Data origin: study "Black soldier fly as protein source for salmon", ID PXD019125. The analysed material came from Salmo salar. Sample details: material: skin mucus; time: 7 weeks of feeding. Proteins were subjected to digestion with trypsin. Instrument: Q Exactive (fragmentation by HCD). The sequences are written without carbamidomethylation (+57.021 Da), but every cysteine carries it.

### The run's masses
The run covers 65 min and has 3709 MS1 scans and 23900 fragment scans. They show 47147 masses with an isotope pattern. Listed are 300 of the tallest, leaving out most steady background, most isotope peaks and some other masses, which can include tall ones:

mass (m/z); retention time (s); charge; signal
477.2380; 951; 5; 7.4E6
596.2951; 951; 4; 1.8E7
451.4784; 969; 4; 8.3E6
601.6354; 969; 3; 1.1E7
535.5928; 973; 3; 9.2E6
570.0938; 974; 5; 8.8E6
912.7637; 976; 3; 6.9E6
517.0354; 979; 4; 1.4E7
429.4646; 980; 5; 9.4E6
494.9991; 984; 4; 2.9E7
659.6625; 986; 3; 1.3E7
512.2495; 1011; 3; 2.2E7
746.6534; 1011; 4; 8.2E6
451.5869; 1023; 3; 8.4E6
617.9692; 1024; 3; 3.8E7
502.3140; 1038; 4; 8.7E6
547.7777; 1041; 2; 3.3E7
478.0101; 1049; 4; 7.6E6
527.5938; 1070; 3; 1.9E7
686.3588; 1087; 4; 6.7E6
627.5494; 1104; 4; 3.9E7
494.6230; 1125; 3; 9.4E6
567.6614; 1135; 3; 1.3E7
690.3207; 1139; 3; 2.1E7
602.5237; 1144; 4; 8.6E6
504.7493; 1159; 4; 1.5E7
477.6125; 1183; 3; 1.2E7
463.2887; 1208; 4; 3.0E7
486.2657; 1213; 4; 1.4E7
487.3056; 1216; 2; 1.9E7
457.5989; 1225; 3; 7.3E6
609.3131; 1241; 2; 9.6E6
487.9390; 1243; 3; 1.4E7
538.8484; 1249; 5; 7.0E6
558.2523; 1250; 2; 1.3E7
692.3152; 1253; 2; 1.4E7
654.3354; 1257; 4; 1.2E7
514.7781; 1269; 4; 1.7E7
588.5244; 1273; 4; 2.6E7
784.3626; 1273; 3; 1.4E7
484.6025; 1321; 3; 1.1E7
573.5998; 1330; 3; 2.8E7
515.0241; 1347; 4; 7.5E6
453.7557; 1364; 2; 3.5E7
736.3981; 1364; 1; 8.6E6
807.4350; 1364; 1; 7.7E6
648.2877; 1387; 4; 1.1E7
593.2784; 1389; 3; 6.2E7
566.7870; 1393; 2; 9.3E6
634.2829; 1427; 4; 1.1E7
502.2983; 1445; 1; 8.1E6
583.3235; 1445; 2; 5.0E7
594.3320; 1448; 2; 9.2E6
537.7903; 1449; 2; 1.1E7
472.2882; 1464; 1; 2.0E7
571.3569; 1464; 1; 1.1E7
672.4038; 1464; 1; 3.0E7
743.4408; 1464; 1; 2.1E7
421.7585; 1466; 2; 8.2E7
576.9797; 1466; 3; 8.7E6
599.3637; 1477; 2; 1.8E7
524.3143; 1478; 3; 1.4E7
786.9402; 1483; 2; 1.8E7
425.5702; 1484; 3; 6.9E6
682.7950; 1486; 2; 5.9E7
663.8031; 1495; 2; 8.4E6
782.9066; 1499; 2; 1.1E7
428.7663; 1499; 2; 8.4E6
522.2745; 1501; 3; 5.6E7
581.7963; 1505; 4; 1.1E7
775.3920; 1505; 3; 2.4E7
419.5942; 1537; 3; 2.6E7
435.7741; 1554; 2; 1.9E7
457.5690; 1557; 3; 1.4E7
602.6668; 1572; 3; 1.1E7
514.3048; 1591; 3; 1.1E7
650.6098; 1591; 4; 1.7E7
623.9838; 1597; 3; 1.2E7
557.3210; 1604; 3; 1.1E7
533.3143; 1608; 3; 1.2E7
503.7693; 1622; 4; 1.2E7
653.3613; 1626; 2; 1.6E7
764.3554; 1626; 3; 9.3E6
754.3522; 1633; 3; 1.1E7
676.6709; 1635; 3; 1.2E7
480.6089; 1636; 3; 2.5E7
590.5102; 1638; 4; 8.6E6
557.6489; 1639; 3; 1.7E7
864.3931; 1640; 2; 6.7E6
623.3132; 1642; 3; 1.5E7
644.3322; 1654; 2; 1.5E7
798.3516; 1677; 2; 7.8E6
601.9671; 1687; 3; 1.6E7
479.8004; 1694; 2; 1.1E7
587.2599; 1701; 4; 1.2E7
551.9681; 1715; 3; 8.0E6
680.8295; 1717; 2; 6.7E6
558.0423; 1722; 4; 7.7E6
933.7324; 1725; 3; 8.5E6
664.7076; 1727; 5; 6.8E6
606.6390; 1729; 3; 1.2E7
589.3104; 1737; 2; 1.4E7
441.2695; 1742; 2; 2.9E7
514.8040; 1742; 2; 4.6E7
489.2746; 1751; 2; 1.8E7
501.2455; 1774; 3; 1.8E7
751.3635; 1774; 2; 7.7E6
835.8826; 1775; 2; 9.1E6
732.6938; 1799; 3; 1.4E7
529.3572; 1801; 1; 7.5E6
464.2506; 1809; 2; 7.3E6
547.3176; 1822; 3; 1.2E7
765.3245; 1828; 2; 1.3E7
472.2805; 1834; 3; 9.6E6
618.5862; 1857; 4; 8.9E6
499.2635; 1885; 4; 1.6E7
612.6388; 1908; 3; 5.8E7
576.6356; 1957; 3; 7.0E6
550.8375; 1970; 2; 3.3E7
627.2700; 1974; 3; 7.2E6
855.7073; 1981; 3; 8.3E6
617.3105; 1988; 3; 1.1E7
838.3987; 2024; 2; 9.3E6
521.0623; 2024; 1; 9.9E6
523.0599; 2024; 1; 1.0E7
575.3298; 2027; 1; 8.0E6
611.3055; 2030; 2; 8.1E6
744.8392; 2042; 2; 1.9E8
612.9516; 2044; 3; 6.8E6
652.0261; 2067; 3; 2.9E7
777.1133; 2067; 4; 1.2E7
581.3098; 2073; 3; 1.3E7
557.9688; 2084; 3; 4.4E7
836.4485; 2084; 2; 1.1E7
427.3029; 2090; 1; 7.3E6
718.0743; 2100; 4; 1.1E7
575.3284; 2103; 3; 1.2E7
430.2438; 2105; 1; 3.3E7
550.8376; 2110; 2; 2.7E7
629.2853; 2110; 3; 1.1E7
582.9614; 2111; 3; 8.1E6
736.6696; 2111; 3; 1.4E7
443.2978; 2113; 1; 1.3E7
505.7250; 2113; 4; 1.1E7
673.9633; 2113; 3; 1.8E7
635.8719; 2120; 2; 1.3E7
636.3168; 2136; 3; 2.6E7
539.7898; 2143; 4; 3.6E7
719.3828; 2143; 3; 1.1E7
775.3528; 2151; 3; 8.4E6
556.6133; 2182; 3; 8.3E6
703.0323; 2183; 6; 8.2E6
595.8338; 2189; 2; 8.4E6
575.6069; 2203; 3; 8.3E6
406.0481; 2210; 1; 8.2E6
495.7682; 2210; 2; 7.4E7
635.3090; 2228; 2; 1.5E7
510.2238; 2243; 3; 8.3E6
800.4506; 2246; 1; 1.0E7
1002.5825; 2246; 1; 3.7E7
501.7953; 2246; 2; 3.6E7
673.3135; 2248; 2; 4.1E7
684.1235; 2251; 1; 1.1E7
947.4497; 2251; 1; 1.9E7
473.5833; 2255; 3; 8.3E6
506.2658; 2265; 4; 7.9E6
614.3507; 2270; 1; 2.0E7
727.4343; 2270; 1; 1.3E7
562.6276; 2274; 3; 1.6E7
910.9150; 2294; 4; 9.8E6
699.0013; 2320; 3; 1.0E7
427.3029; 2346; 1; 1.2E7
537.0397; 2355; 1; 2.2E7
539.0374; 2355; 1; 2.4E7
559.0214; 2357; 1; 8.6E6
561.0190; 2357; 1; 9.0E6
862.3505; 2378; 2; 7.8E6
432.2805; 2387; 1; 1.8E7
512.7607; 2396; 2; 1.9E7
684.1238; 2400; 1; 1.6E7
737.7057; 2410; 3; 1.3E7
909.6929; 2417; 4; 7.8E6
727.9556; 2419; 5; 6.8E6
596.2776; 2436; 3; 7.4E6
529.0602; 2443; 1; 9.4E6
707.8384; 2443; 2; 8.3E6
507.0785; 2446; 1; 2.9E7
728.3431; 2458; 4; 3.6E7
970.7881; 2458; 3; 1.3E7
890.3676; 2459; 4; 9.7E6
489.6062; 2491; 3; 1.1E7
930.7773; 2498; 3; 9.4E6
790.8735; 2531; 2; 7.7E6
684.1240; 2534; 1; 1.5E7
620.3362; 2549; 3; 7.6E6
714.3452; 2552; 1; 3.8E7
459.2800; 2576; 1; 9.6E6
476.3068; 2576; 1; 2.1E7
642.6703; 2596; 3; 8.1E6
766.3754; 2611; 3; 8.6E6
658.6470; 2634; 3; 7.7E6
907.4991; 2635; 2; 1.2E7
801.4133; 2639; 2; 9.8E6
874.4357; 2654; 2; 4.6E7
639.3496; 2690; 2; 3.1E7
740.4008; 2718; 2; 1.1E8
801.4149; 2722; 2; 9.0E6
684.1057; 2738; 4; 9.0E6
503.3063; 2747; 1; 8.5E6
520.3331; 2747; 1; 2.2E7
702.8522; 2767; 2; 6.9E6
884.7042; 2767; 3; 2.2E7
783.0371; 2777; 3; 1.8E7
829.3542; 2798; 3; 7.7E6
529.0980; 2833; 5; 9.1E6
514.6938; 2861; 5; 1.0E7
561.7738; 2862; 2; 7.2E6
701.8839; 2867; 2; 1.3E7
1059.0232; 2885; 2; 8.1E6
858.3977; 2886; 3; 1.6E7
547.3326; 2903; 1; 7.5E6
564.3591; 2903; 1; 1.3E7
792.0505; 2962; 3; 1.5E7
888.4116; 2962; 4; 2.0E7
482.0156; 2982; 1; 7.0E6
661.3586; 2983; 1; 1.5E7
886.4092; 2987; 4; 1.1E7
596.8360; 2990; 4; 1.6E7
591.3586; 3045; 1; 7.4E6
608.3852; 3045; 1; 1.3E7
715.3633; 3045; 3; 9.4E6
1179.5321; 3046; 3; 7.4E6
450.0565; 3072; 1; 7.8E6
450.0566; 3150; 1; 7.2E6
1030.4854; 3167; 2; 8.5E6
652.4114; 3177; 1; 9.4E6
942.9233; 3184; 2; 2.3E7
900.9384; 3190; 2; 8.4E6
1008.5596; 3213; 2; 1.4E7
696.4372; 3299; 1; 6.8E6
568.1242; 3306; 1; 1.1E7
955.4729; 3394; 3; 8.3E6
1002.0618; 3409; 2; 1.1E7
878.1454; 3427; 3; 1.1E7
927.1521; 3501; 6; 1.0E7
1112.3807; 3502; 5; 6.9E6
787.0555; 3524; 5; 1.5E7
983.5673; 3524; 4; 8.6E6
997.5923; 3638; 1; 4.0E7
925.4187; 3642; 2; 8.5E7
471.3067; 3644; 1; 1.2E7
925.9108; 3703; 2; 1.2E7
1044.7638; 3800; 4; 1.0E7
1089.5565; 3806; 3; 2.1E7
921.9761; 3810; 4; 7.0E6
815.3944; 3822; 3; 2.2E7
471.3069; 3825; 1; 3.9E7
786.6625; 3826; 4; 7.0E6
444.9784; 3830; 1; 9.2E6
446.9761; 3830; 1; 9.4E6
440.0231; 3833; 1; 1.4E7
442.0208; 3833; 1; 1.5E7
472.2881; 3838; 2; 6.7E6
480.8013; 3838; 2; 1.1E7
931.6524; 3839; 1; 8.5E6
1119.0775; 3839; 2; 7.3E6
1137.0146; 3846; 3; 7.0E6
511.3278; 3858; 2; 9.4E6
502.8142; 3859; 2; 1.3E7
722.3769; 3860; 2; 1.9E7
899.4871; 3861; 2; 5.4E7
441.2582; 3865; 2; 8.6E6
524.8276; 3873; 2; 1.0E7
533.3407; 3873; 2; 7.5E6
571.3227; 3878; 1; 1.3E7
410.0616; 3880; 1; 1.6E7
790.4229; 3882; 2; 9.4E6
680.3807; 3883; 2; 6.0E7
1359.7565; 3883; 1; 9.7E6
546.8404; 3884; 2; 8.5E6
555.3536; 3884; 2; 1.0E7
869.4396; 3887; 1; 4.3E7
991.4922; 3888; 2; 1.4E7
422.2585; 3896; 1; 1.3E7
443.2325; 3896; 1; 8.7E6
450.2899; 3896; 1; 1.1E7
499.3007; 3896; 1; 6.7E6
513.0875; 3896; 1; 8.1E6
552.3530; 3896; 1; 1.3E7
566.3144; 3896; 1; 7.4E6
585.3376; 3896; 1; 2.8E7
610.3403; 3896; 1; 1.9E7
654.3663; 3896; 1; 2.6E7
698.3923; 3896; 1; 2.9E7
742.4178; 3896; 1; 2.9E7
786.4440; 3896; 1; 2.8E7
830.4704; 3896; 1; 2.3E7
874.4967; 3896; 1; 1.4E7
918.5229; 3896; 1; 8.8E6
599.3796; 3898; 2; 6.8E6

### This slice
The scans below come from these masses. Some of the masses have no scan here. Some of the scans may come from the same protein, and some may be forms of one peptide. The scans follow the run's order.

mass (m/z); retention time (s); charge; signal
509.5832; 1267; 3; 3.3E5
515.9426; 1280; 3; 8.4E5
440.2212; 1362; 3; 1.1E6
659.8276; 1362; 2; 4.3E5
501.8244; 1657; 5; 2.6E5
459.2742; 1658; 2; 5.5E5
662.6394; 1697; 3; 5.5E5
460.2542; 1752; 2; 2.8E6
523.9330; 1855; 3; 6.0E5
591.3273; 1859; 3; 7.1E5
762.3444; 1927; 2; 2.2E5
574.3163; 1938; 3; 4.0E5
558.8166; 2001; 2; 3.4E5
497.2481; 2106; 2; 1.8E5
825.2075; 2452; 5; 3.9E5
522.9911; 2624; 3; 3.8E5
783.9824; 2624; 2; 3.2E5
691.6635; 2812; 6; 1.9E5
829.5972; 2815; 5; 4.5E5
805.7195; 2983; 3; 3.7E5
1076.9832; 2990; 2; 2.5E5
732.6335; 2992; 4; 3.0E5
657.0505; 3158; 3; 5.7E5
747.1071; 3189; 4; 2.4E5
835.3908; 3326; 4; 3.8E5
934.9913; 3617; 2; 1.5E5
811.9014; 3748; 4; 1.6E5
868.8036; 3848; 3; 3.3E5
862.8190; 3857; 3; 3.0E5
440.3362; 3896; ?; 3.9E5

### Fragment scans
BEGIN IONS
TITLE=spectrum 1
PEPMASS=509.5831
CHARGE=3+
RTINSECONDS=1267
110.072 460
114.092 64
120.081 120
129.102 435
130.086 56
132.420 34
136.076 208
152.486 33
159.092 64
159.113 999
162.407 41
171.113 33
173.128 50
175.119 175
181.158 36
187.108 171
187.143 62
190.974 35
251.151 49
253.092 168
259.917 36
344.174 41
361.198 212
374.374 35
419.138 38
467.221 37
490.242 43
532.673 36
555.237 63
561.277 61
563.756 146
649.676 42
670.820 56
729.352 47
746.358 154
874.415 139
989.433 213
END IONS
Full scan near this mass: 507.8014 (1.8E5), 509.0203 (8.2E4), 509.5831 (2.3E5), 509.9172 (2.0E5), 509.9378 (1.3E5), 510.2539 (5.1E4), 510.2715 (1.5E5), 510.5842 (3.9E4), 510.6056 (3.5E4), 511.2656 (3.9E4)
Call: SVTLHDQGQAEWR
Confidence: very strong
From: E1 ubiquitin-activating enzyme (LOC106572971, A0ABM3D134)
Peak identities:
- 110.072: imm(H)
- 159.092: imm(W)
- 159.113: a2
- 175.119: y1
- 187.108: b2
- 251.151: int LH
- 253.092: int HD
- 344.174: y2-NH3
- 361.198: y2
- 490.242: y3
- 555.237: y9-NH3++
- 561.277: y4
- 563.756: y9++
- 670.820: y11++
- 746.358: y6
- 874.415: y7

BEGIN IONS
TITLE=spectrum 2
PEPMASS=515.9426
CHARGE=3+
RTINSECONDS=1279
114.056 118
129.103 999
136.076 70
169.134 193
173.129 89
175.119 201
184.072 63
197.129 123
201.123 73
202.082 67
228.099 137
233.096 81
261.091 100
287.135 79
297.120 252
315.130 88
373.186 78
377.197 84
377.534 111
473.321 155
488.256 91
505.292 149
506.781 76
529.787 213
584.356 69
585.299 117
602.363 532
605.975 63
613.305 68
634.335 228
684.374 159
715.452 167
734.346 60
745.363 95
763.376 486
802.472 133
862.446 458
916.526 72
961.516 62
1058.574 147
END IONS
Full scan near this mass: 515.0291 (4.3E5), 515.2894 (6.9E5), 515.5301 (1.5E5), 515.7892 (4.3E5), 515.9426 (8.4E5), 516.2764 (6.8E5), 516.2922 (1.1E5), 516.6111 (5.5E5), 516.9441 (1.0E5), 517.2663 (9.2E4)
Call: VKMEPVVEEMRAK
Confidence: very strong
From: Apolipoprotein A-I (APOA1, B5XBH3)
Peak identities:
- 129.103: y1-H2O
- 201.123: y2-NH3
- 373.186: y6-H2O++
- 488.256: b4
- 505.292: y4
- 529.787: y9++
- 634.335: y5
- 684.374: b6
- 745.363: y6-H2O
- 763.376: y6
- 862.446: y7
- 961.516: y8
- 1058.574: y9

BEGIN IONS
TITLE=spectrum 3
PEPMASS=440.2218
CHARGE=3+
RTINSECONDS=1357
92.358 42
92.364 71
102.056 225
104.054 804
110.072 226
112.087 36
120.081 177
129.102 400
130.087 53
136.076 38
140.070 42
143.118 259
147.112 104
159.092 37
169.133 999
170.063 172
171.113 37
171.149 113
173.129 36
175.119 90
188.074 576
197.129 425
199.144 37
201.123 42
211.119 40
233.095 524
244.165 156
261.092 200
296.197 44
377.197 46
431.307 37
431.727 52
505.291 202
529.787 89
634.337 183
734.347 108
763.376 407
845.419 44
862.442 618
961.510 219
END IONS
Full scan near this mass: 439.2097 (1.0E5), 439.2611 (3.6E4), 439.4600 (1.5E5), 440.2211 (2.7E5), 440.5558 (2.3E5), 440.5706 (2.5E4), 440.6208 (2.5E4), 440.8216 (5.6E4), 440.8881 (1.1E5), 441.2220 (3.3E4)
Compared with scan 2, the neutral mass is about 227.16 Da lighter. Recurring here: scan 2's y4, y5, y6, y7, y8 and y9++. Moved by the same mass: that scan's b4 to 261.092 (b2 here).
Call: MEPVVEEMRAK
Confidence: very strong
From: Apolipoprotein A-I (APOA1, B5XBH3)
Peak identities:
- 102.056: imm(E)
- 104.054: imm(M)
- 112.087: imm(R-NH3)
- 129.102: y1-H2O
- 130.087: y1-NH3
- 147.112: y1
- 169.133: int PV-CO
- 171.149: int VV-CO
- 197.129: int PV
- 199.144: int VV
- 201.123: y2-NH3
- 233.095: a2
- 261.092: b2
- 296.197: int PVV
- 431.727: y7++
- 505.291: y4
- 529.787: y9++
- 634.337: y5
- 763.376: y6
- 845.419: y7-NH3
- 862.442: y7
- 961.510: y8

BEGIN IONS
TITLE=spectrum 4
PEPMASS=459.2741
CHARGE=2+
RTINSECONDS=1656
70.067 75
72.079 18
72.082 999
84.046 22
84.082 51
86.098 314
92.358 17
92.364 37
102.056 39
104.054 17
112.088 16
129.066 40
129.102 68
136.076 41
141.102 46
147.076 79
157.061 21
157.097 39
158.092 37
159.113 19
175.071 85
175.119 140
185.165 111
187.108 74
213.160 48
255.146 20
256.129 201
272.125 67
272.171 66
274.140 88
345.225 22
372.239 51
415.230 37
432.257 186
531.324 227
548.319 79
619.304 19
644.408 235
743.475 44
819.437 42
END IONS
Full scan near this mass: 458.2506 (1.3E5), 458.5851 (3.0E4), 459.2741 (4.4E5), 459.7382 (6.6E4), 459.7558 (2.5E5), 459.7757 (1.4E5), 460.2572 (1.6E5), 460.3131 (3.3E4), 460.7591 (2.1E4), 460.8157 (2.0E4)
Call: SSVLVSGLR
Confidence: very strong
From: E1 ubiquitin-activating enzyme (LOC106572971, A0ABM3D134)
Peak identities:
- 72.082: imm(V)
- 86.098: imm(L/I)
- 112.088: imm(R-NH3)
- 147.076: a2
- 157.061: b2-H2O
- 158.092: y1-NH3
- 159.113: int SV-CO
- 175.071: b2
- 175.119: y1
- 185.165: int VL-CO
- 187.108: int SV
- 213.160: int VL
- 256.129: b3-H2O
- 274.140: b3
- 345.225: y3
- 372.239: y7++
- 415.230: y4-NH3
- 432.257: y4
- 531.324: y5
- 644.408: y6
- 743.475: y7

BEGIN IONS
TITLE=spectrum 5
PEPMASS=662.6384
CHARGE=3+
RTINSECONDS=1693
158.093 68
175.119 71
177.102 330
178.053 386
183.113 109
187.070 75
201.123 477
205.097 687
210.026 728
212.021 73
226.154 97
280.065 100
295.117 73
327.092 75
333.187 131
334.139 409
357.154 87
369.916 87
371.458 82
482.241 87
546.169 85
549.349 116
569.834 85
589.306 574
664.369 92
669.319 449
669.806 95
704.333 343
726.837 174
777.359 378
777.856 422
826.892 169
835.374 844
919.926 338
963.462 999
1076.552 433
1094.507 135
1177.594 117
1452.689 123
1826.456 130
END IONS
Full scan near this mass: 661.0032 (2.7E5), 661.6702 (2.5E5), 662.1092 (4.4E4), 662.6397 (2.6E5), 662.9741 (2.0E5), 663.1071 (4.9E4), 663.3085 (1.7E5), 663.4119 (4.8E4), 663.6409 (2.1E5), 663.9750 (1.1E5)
Call: FGEVTDCTIKMDQQTGR
Confidence: very strong
From: Heterogeneous nuclear ribonucleoprotein A/B (LOC106611940, A0A1S3SUT9)
Peak identities:
- 158.093: y1-NH3
- 175.119: y1
- 177.102: a2
- 183.113: int VT-H2O
- 187.070: int GE
- 201.123: int VT
- 205.097: b2
- 333.187: y3
- 334.139: b3
- 482.241: y8++
- 589.306: y5
- 669.319: y11++
- 704.333: y6
- 726.837: y12++
- 777.359: y13++
- 777.856: y13++ M+1
- 826.892: y14++
- 835.374: y7
- 919.926: y16++
- 963.462: y8
- 1076.552: y9
- 1177.594: y10

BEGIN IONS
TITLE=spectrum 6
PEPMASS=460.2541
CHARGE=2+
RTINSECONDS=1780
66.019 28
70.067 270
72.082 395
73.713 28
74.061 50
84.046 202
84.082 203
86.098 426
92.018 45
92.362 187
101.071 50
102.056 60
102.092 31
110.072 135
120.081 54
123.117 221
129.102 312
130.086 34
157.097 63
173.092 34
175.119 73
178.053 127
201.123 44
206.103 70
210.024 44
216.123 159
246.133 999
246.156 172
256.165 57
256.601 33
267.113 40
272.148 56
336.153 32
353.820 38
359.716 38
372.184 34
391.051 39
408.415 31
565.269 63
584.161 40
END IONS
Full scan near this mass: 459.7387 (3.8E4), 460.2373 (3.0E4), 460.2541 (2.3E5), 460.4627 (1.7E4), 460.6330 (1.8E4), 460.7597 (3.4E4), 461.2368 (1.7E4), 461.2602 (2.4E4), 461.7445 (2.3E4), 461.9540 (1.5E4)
Call: GVVVGFDAR
Confidence: very strong
From: LOW QUALITY PROTEIN: phosphoglucomutase-2 (LOC106595213, A0ABM3F6N2)
Peak identities:
- 72.082: imm(V)
- 120.081: imm(F)
- 129.102: a2
- 157.097: b2
- 175.119: y1
- 246.156: y2
- 256.165: b3
- 565.269: y5

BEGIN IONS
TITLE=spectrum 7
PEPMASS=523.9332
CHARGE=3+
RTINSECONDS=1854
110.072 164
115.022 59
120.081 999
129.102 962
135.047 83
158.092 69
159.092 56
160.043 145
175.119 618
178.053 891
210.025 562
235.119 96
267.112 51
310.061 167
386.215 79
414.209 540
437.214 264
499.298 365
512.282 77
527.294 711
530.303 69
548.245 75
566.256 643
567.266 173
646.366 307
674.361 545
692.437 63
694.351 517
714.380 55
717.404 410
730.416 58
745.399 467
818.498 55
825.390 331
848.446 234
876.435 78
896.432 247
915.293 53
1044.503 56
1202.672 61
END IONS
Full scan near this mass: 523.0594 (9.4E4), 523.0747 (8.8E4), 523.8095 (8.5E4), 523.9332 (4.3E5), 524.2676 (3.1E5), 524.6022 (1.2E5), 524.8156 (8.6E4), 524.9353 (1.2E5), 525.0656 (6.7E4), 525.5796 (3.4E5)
Call: RGEALFAMKEFDR
Confidence: very strong
From: peptidylprolyl isomerase (LOC123724471, A0ABM3CCB1)
Peak identities:
- 120.081: imm(F)
- 158.092: y1-NH3
- 175.119: y1
- 386.215: a4
- 414.209: b4
- 437.214: y3
- 499.298: a5
- 527.294: b5
- 548.245: y4-H2O
- 566.256: y4
- 646.366: a6
- 674.361: b6
- 694.351: y5
- 717.404: a7
- 745.399: b7
- 825.390: y6
- 848.446: a8
- 876.435: b8
- 896.432: y7

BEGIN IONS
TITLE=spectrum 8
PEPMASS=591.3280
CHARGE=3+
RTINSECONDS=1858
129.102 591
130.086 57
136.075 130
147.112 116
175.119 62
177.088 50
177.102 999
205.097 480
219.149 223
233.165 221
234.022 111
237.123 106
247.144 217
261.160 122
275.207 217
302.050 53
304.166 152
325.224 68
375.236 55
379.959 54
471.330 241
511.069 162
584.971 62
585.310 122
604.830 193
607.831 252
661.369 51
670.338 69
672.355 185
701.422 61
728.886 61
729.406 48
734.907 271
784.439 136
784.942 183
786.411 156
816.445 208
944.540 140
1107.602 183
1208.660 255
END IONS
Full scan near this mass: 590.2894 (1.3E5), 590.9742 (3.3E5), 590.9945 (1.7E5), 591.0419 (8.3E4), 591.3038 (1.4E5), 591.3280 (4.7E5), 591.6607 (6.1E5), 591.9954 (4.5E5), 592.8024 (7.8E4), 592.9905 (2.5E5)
Call: GFVFITYKDETPVKK
Confidence: very strong
From: Heterogeneous nuclear ribonucleoprotein A/B (LOC106611940, A0A1S3SUT9)
Peak identities:
- 129.102: y1-H2O
- 130.086: y1-NH3
- 136.075: imm(Y)
- 147.112: y1
- 177.102: a2
- 205.097: b2
- 219.149: int FV-CO
- 233.165: int FI-CO
- 247.144: int FV
- 261.160: int FI
- 275.207: y2
- 304.166: b3
- 325.224: int PVK
- 471.330: y4
- 604.830: y10++
- 661.369: y11++
- 701.422: y6
- 734.907: y12++
- 784.439: y13++
- 784.942: y13++ M+1
- 816.445: y7
- 944.540: y8
- 1107.602: y9
- 1208.660: y10

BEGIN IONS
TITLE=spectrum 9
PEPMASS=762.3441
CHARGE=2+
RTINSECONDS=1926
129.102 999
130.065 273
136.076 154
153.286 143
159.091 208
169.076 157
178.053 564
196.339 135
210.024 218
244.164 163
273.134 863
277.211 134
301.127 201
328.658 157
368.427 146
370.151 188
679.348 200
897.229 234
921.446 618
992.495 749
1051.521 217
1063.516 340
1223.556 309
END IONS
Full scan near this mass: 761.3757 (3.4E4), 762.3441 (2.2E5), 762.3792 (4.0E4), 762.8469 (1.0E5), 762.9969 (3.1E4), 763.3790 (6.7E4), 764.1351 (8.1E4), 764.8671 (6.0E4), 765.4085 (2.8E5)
Call: NWCAAGNAFSQAAR
Confidence: strong
From: N-ethylmaleimide-sensitive factor attachment protein, alpha b (napab, A0ABM3FC19)
Peak identities:
- 159.091: imm(W)
- 273.134: a2
- 301.127: b2
- 679.348: y6
- 921.446: y9
- 992.495: y10
- 1063.516: y11
- 1223.556: y12

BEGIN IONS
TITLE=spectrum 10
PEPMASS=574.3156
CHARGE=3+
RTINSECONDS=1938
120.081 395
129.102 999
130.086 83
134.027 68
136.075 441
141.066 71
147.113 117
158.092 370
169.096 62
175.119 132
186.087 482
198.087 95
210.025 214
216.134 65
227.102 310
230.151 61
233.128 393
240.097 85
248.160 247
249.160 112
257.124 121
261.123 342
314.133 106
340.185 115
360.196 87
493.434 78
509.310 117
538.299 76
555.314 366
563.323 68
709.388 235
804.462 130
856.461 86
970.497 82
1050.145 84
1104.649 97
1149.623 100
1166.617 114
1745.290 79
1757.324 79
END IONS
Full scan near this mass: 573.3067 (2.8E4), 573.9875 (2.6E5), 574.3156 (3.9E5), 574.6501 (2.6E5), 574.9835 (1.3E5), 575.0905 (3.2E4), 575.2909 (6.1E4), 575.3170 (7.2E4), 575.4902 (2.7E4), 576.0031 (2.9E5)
Call: KSPEIPVNFAEFSKK
Confidence: very strong
From: High mobility group protein B3 (HMGB3, C0HBT7)
Peak identities:
- 120.081: imm(F)
- 129.102: y1-H2O
- 130.086: y1-NH3
- 147.113: y1
- 216.134: b2
- 314.133: int SPE
- 340.185: int PEI
- 509.310: y4
- 555.314: b5
- 709.388: y6
- 856.461: y7
- 970.497: y8
- 1166.617: y10

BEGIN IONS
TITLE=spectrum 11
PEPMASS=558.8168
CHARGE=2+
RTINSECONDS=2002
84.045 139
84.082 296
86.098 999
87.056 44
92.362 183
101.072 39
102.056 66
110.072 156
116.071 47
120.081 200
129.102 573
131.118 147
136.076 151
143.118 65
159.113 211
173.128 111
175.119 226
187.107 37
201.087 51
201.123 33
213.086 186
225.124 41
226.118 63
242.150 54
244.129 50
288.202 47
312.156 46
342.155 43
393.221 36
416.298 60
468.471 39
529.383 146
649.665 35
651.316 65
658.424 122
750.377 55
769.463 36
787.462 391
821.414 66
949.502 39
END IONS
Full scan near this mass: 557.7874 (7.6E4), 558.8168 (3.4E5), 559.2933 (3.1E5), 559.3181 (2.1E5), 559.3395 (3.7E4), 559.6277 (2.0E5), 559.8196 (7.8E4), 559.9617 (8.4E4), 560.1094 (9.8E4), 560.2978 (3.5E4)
Call: (+42.01)-TSVEELKLR
Confidence: very strong
From: Ubiquitin-like modifier-activating enzyme 5 (LOC106590118, A0A1S3Q8B9)
Peak identities:
- 84.045: imm(E-H2O)
- 84.082: imm(K-NH3)
- 86.098: imm(L/I)
- 102.056: imm(E)
- 116.071: a1
- 159.113: int SV-CO
- 175.119: y1
- 187.107: int SV
- 213.086: b2-H2O
- 288.202: y2
- 312.156: b3-H2O
- 416.298: y3
- 529.383: y4
- 658.424: y5
- 769.463: y6-H2O
- 787.462: y6

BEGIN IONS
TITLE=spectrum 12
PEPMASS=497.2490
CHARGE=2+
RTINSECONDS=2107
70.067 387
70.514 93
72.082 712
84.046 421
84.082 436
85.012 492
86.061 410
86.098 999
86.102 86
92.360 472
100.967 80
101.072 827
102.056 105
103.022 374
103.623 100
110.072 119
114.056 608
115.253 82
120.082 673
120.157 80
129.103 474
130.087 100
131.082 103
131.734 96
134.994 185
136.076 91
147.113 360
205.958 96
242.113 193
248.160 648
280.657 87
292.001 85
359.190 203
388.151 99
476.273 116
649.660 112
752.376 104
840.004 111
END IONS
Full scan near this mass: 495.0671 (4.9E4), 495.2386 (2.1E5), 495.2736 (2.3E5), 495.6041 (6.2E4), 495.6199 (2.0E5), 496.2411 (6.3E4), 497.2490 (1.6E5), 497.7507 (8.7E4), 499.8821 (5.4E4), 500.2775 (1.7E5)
Call: (+42.01)-AQEFVETK
Confidence: very strong
From: Glutaredoxin-1 (glrx, A0A1S3L974)
Peak identities:
- 72.082: imm(V)
- 84.046: imm(E-H2O)
- 84.082: imm(K-NH3)
- 86.061: a1
- 101.072: imm(Q)
- 102.056: imm(E)
- 114.056: b1
- 120.082: imm(F)
- 129.103: y1-H2O
- 130.087: y1-NH3
- 147.113: y1
- 242.113: b2
- 248.160: y2
- 359.190: y3-H2O
- 476.273: y4
- 752.376: y6

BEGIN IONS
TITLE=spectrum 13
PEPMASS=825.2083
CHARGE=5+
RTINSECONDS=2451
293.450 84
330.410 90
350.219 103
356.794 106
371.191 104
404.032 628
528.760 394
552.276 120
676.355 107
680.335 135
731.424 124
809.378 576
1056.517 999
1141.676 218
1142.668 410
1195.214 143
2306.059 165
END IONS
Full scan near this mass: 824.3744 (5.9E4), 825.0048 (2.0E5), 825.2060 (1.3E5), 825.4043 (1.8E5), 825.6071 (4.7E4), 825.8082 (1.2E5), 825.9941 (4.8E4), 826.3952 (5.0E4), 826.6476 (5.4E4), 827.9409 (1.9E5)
Call: IHVSDQEMQSANANVDDNRLEELKTLLPGPEASSHFK isolated at M+2
Confidence: weak
From: E1 ubiquitin-activating enzyme (LOC106572971, A0ABM3D134), if the peptide is right
Peak identities:
- 350.219: b3
- 528.760: y10++
- 552.276: b5
- 680.335: b6
- 809.378: b7
- 1056.517: y10

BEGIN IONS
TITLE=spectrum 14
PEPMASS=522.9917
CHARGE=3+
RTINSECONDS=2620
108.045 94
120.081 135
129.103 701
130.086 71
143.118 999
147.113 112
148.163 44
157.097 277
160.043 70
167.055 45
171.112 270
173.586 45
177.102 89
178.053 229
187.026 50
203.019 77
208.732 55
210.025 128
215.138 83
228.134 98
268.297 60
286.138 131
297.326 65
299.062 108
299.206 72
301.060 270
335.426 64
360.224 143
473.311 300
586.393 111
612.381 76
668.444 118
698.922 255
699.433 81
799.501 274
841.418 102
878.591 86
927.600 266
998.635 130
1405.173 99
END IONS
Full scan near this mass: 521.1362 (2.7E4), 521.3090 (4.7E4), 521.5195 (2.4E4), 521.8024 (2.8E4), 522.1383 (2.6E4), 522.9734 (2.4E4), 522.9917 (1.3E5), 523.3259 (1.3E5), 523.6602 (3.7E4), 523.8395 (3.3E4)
Call: GLGVEIAKNVILGGVK
Confidence: very strong
From: E1 ubiquitin-activating enzyme (LOC106572971, A0ABM3D134)
Peak identities:
- 129.103: y1-H2O
- 130.086: y1-NH3
- 143.118: a2
- 147.113: y1
- 157.097: int GV
- 171.112: b2
- 228.134: b3
- 286.138: int GVE
- 360.224: y4
- 473.311: y5
- 586.393: y6
- 698.922: y14++
- 799.501: y8
- 927.600: y9
- 998.635: y10

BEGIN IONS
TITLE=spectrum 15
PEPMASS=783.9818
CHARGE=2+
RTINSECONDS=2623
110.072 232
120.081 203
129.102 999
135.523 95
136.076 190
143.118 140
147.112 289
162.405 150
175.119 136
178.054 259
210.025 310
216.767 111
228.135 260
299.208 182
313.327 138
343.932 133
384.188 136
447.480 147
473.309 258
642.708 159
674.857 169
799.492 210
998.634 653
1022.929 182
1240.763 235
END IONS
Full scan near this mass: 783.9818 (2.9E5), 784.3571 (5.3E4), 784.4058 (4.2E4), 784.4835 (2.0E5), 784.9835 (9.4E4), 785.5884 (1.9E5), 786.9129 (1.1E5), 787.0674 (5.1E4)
Same neutral mass as scan 14, at another charge and at about the same time. The peaks in common include scan 14's b3, y1, y5, y8 and y10.
Call: GLGVEIAKNVILGGVK
Confidence: strong
From: E1 ubiquitin-activating enzyme (LOC106572971, A0ABM3D134)
Peak identities:
- 129.102: y1-H2O
- 143.118: a2
- 147.112: y1
- 228.135: b3
- 473.309: y5
- 799.492: y8
- 998.634: y10
- 1240.763: y12

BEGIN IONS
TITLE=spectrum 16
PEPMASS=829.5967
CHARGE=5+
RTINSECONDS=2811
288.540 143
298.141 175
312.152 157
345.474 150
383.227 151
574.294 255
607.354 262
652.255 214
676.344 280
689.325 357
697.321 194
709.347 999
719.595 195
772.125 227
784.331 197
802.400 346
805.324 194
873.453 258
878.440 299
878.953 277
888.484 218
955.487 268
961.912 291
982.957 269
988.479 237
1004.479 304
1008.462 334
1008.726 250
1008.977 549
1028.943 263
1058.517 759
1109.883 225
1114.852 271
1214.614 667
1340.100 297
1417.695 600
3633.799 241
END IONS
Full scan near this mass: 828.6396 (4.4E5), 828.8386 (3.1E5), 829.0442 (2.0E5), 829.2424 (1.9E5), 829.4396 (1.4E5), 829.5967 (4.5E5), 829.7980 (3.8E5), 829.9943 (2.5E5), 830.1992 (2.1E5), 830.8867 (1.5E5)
Call: ITGHQNRVGPDTERVYDDDFFESLHGVANALDNVDAR isolated at M+1
Confidence: weak
From: E1 ubiquitin-activating enzyme (LOC106572971, A0ABM3D134), if the peptide is right
Peak identities:
- 574.294: y5
- 676.344: y13++
- 689.325: y6
- 802.400: y7
- 873.453: y8
- 888.484: b8-H2O
- 1058.517: y10
- 1214.614: y12
- 1340.100: b23++

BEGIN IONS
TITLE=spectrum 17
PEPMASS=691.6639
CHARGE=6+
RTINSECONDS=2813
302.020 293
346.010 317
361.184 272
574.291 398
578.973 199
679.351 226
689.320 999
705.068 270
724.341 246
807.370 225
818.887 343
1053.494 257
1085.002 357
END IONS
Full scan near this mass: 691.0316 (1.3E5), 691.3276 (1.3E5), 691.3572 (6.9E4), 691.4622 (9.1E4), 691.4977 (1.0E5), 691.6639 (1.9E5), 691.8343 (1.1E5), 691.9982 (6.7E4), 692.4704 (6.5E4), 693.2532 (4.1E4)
Call: ITGHQNRVGPDTERVYDDDFFESLHGVANALDNVDAR isolated at M+2
Confidence: very weak
Alternatives: ITGHQNRVGPDTERVYDDDFFESLHGVAN(+0.98)ALDNVDAR isolated at M+1 [very weak]
From: E1 ubiquitin-activating enzyme (LOC106572971, A0ABM3D134), if the peptide is right
Peak identities (first sequence):
- 361.184: y3
- 574.291: y5
- 689.320: y6
- 1085.002: b19++

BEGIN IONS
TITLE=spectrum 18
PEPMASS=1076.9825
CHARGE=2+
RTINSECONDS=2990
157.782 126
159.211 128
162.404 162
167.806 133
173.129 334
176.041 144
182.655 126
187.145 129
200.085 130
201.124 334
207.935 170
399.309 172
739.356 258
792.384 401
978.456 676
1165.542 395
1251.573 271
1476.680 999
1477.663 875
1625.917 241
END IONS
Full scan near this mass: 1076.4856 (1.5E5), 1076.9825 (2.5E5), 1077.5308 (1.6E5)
Call: SLVTDCPQSWADCVTWAR isolated at M+1
Confidence: strong
From: E1 ubiquitin-activating enzyme (LOC106572971, A0ABM3D134)
Peak identities:
- 173.129: a2
- 201.124: b2
- 792.384: y6
- 978.456: y8
- 1251.573: y10
- 1476.680: y12

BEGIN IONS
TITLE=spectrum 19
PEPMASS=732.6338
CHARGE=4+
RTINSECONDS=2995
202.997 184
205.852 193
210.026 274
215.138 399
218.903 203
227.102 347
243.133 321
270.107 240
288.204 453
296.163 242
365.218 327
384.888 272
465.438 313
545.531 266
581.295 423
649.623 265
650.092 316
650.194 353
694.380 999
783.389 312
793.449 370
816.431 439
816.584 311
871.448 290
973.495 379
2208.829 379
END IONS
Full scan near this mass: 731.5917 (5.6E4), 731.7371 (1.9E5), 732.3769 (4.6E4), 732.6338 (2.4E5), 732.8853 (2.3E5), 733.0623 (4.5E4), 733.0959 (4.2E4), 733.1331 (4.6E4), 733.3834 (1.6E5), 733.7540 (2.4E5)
Call: MPQKVTFKPLTASMAEPEFVLTDFAK isolated at M+1
Confidence: weak
From: E1 ubiquitin-activating enzyme (LOC106572971, A0ABM3D134), if the peptide is right
Peak identities:
- 243.133: b4++
- 365.218: y3
- 581.295: y5
- 694.380: y6
- 793.449: y7
- 816.431: b15++

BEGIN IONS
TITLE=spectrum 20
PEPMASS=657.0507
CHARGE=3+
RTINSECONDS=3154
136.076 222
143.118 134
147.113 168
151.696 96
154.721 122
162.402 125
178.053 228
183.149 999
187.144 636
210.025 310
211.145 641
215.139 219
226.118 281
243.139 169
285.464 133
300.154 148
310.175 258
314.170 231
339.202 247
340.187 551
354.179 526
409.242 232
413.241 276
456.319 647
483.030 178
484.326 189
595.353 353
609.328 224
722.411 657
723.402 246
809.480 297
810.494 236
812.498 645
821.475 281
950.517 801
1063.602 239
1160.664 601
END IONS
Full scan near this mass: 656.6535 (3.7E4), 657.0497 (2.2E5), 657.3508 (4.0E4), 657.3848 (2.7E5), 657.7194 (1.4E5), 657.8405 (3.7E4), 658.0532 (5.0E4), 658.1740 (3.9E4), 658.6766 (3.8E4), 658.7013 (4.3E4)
Call: TLKLPGAQPLEVLEAVYK
Confidence: very strong
From: E1 ubiquitin-activating enzyme (LOC106572971, A0ABM3D134)
Peak identities:
- 136.076: imm(Y)
- 147.113: y1
- 183.149: int LP-CO
- 187.144: a2
- 211.145: int LP
- 215.139: b2
- 226.118: int QP
- 300.154: int EAV
- 310.175: y2
- 314.170: int LEA
- 339.202: int QPL
- 340.187: int PLE
- 354.179: int PGAQ
- 409.242: y3
- 413.241: int VLEA
- 456.319: b4
- 609.328: y5
- 722.411: y6
- 809.480: b8
- 821.475: y7
- 950.517: y8
- 1063.602: y9
- 1160.664: y10

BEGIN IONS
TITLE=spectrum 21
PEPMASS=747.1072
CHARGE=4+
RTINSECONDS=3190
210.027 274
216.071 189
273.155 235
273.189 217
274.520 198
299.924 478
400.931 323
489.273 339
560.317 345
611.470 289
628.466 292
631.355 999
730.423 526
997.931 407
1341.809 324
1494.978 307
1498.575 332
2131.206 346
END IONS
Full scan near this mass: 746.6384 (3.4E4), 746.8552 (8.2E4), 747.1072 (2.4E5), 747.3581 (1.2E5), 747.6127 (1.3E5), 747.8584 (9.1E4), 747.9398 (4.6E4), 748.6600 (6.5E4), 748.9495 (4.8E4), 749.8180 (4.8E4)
Call: LTAIDFEKDDDSNFHMDFIVAASNLR isolated at M+1
Confidence: weak
From: E1 ubiquitin-activating enzyme (LOC106572971, A0ABM3D134), if the peptide is right
Peak identities:
- 560.317: y5
- 631.355: y6
- 730.423: y7
- 997.931: b17++

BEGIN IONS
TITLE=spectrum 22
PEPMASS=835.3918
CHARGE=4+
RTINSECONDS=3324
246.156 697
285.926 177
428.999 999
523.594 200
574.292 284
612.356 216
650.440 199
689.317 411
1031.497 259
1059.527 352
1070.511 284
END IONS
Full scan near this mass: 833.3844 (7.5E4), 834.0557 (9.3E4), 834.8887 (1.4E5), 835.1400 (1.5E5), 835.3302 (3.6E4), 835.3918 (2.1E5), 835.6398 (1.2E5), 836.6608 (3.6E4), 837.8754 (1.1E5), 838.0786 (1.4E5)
Call: VGPDTERVYDDDFFESLHGVANALDNVDAR isolated at M+2
Confidence: weak
From: E1 ubiquitin-activating enzyme (LOC106572971, A0ABM3D134), if the peptide is right
Peak identities:
- 246.156: y2
- 574.292: y5
- 689.317: y6

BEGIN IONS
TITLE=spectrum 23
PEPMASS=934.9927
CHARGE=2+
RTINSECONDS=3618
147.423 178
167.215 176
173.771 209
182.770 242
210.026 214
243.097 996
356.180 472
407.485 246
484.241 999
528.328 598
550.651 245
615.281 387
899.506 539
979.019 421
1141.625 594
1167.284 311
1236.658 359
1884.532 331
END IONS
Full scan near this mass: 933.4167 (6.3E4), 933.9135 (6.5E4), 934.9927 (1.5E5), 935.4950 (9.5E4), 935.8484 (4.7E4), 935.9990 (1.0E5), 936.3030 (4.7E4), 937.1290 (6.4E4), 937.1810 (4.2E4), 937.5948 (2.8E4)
Call: (+42.01)-AELQMLLEEEIPAGKR
Confidence: strong
From: Abl interactor 1 isoform X1 (LOC106590302, A0A1S3Q9L4)
Peak identities:
- 243.097: b2
- 356.180: b3
- 484.241: b4
- 528.328: y5
- 615.281: b5
- 899.506: y8
- 1141.625: y10

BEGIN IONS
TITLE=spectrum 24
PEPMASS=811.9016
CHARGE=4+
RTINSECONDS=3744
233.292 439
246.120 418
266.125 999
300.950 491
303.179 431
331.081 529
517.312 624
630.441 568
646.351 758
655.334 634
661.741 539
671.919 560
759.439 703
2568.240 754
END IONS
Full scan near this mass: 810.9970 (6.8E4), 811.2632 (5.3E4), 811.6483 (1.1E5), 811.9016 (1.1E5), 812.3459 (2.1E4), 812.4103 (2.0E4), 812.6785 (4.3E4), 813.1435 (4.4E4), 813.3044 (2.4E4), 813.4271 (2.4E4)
Call: AGHLEFIDITGRSDMSSLQDYFLEITGAR isolated at M+2
Confidence: weak
From: Glutaredoxin-1 (glrx, A0A1S3L974), if the peptide is right
Peak identities:
- 266.125: b3
- 303.179: y3
- 517.312: y5
- 646.351: y6
- 759.439: y7

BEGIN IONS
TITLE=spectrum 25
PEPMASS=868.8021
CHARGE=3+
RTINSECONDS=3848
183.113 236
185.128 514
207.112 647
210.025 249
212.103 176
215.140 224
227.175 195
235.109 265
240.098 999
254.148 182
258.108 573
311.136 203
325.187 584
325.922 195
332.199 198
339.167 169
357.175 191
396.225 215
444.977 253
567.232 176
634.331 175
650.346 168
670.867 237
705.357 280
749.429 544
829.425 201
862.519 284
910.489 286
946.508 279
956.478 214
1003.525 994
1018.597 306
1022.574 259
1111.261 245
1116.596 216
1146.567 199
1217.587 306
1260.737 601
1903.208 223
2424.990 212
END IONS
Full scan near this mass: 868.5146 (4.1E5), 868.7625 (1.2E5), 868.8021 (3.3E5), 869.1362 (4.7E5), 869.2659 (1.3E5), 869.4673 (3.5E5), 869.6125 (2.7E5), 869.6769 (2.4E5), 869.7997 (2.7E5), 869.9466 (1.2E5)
Call: LAFVSAGDLAPINAFIGGLAAQEVMK isolated at M+1
Confidence: strong
From: a variant or close relative of E1 ubiquitin-activating enzyme (LOC106572971, A0ABM3D134)
Peak identities:
- 185.128: b2
- 325.187: int PIN
- 332.199: b3
- 339.167: int QEV-H2O
- 357.175: int QEV
- 396.225: int APIN
- 634.331: y5
- 705.357: y6
- 946.508: y9
- 1003.525: y10
- 1116.596: y11

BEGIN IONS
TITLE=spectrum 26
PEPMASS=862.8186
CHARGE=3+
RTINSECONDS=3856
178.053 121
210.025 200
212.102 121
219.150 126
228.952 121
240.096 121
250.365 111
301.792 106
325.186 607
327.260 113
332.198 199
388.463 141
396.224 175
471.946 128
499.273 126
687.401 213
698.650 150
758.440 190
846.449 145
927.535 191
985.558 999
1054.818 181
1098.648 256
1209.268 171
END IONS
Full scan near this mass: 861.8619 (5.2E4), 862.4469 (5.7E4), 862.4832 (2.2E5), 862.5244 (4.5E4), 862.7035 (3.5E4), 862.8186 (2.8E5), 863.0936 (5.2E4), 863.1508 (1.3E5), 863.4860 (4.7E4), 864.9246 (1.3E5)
Call: LAFVSAGDLAPLNAFIGGLAAQEVLK isolated at M+1
Confidence: weak
From: E1 ubiquitin-activating enzyme (LOC106572971, A0ABM3D134), if the peptide is right
Peak identities:
- 325.186: int PLN
- 332.198: b3
- 396.224: int APLN
- 687.401: y6
- 758.440: y7
- 985.558: y10
- 1098.648: y11

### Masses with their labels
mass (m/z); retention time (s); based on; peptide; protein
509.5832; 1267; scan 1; SVTLHDQGQAEWR; E1 ubiquitin-activating enzyme (A0ABM3D134)
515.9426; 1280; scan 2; VKMEPVVEEMRAK; APOA1
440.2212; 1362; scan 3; MEPVVEEMRAK; APOA1
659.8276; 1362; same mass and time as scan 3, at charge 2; MEPVVEEMRAK; APOA1
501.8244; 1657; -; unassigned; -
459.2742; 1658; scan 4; SSVLVSGLR; E1 ubiquitin-activating enzyme (A0ABM3D134)
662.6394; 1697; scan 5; FGEVTDCTIKMDQQTGR; Heterogeneous nuclear ribonucleoprotein A/B (A0A1S3SUT9)
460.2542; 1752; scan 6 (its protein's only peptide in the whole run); GVVVGFDAR; LOW QUALITY PROTEIN: phosphoglucomutase-2 (A0ABM3F6N2) (rests on one peptide)
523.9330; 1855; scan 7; RGEALFAMKEFDR; peptidylprolyl isomerase (A0ABM3CCB1)
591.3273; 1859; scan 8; GFVFITYKDETPVKK; Heterogeneous nuclear ribonucleoprotein A/B (A0A1S3SUT9)
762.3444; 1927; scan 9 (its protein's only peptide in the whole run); NWCAAGNAFSQAAR; napab (rests on one peptide)
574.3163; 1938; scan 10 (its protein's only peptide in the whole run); KSPEIPVNFAEFSKK; HMGB3 (rests on one peptide)
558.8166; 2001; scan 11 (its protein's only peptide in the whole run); (+42.01)-TSVEELKLR; Ubiquitin-like modifier-activating enzyme 5 (A0A1S3Q8B9) (rests on one peptide)
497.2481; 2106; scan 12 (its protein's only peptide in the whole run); (+42.01)-AQEFVETK; glrx (rests on one peptide)
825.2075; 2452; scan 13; IHVSDQEMQSANANVDDNRLEELKTLLPGPEASSHFK isolated at M+2 (uncertain); E1 ubiquitin-activating enzyme (A0ABM3D134), if the peptide is right
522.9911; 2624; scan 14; GLGVEIAKNVILGGVK; E1 ubiquitin-activating enzyme (A0ABM3D134)
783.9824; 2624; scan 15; GLGVEIAKNVILGGVK; E1 ubiquitin-activating enzyme (A0ABM3D134)
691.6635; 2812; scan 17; ITGHQNRVGPDTERVYDDDFFESLHGVANALDNVDAR isolated at M+2 (only a guess); E1 ubiquitin-activating enzyme (A0ABM3D134), if the peptide is right
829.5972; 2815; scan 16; ITGHQNRVGPDTERVYDDDFFESLHGVANALDNVDAR isolated at M+1 (uncertain); E1 ubiquitin-activating enzyme (A0ABM3D134), if the peptide is right
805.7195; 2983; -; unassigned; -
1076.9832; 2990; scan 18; SLVTDCPQSWADCVTWAR isolated at M+1; E1 ubiquitin-activating enzyme (A0ABM3D134)
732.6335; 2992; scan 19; MPQKVTFKPLTASMAEPEFVLTDFAK isolated at M+1 (uncertain); E1 ubiquitin-activating enzyme (A0ABM3D134), if the peptide is right
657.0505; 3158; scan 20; TLKLPGAQPLEVLEAVYK; E1 ubiquitin-activating enzyme (A0ABM3D134)
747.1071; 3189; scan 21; LTAIDFEKDDDSNFHMDFIVAASNLR isolated at M+1 (uncertain); E1 ubiquitin-activating enzyme (A0ABM3D134), if the peptide is right
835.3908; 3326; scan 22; VGPDTERVYDDDFFESLHGVANALDNVDAR isolated at M+2 (uncertain); E1 ubiquitin-activating enzyme (A0ABM3D134), if the peptide is right
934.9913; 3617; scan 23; (+42.01)-AELQMLLEEEIPAGKR; Abl interactor 1 isoform X1 (A0A1S3Q9L4)
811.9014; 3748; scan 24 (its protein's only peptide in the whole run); AGHLEFIDITGRSDMSSLQDYFLEITGAR isolated at M+2 (uncertain); glrx, if the peptide is right (rests on one peptide)
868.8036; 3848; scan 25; LAFVSAGDLAPINAFIGGLAAQEVMK isolated at M+1; a variant or close relative of E1 ubiquitin-activating enzyme (A0ABM3D134)
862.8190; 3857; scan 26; LAFVSAGDLAPLNAFIGGLAAQEVLK isolated at M+1 (uncertain); E1 ubiquitin-activating enzyme (A0ABM3D134), if the peptide is right
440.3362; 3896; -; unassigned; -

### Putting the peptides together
- Scans 1, 4, 14, 15, 18, 20 and 25: 6 peptides of E1 ubiquitin-activating enzyme (LOC106572971, A0ABM3D134) or of its close relatives. Scans 13, 16, 17, 19, 21, 22 and 26 may belong here too.
- Scans 2 and 3: 2 peptides of Apolipoprotein A-I (APOA1, B5XBH3). These scans cover residues 159-171 of its 262 residues.
- Scans 5 and 8: 2 peptides of Heterogeneous nuclear ribonucleoprotein A/B (LOC106611940, A0A1S3SUT9). These scans cover residues 107-123 and 210-224 of its 328 residues.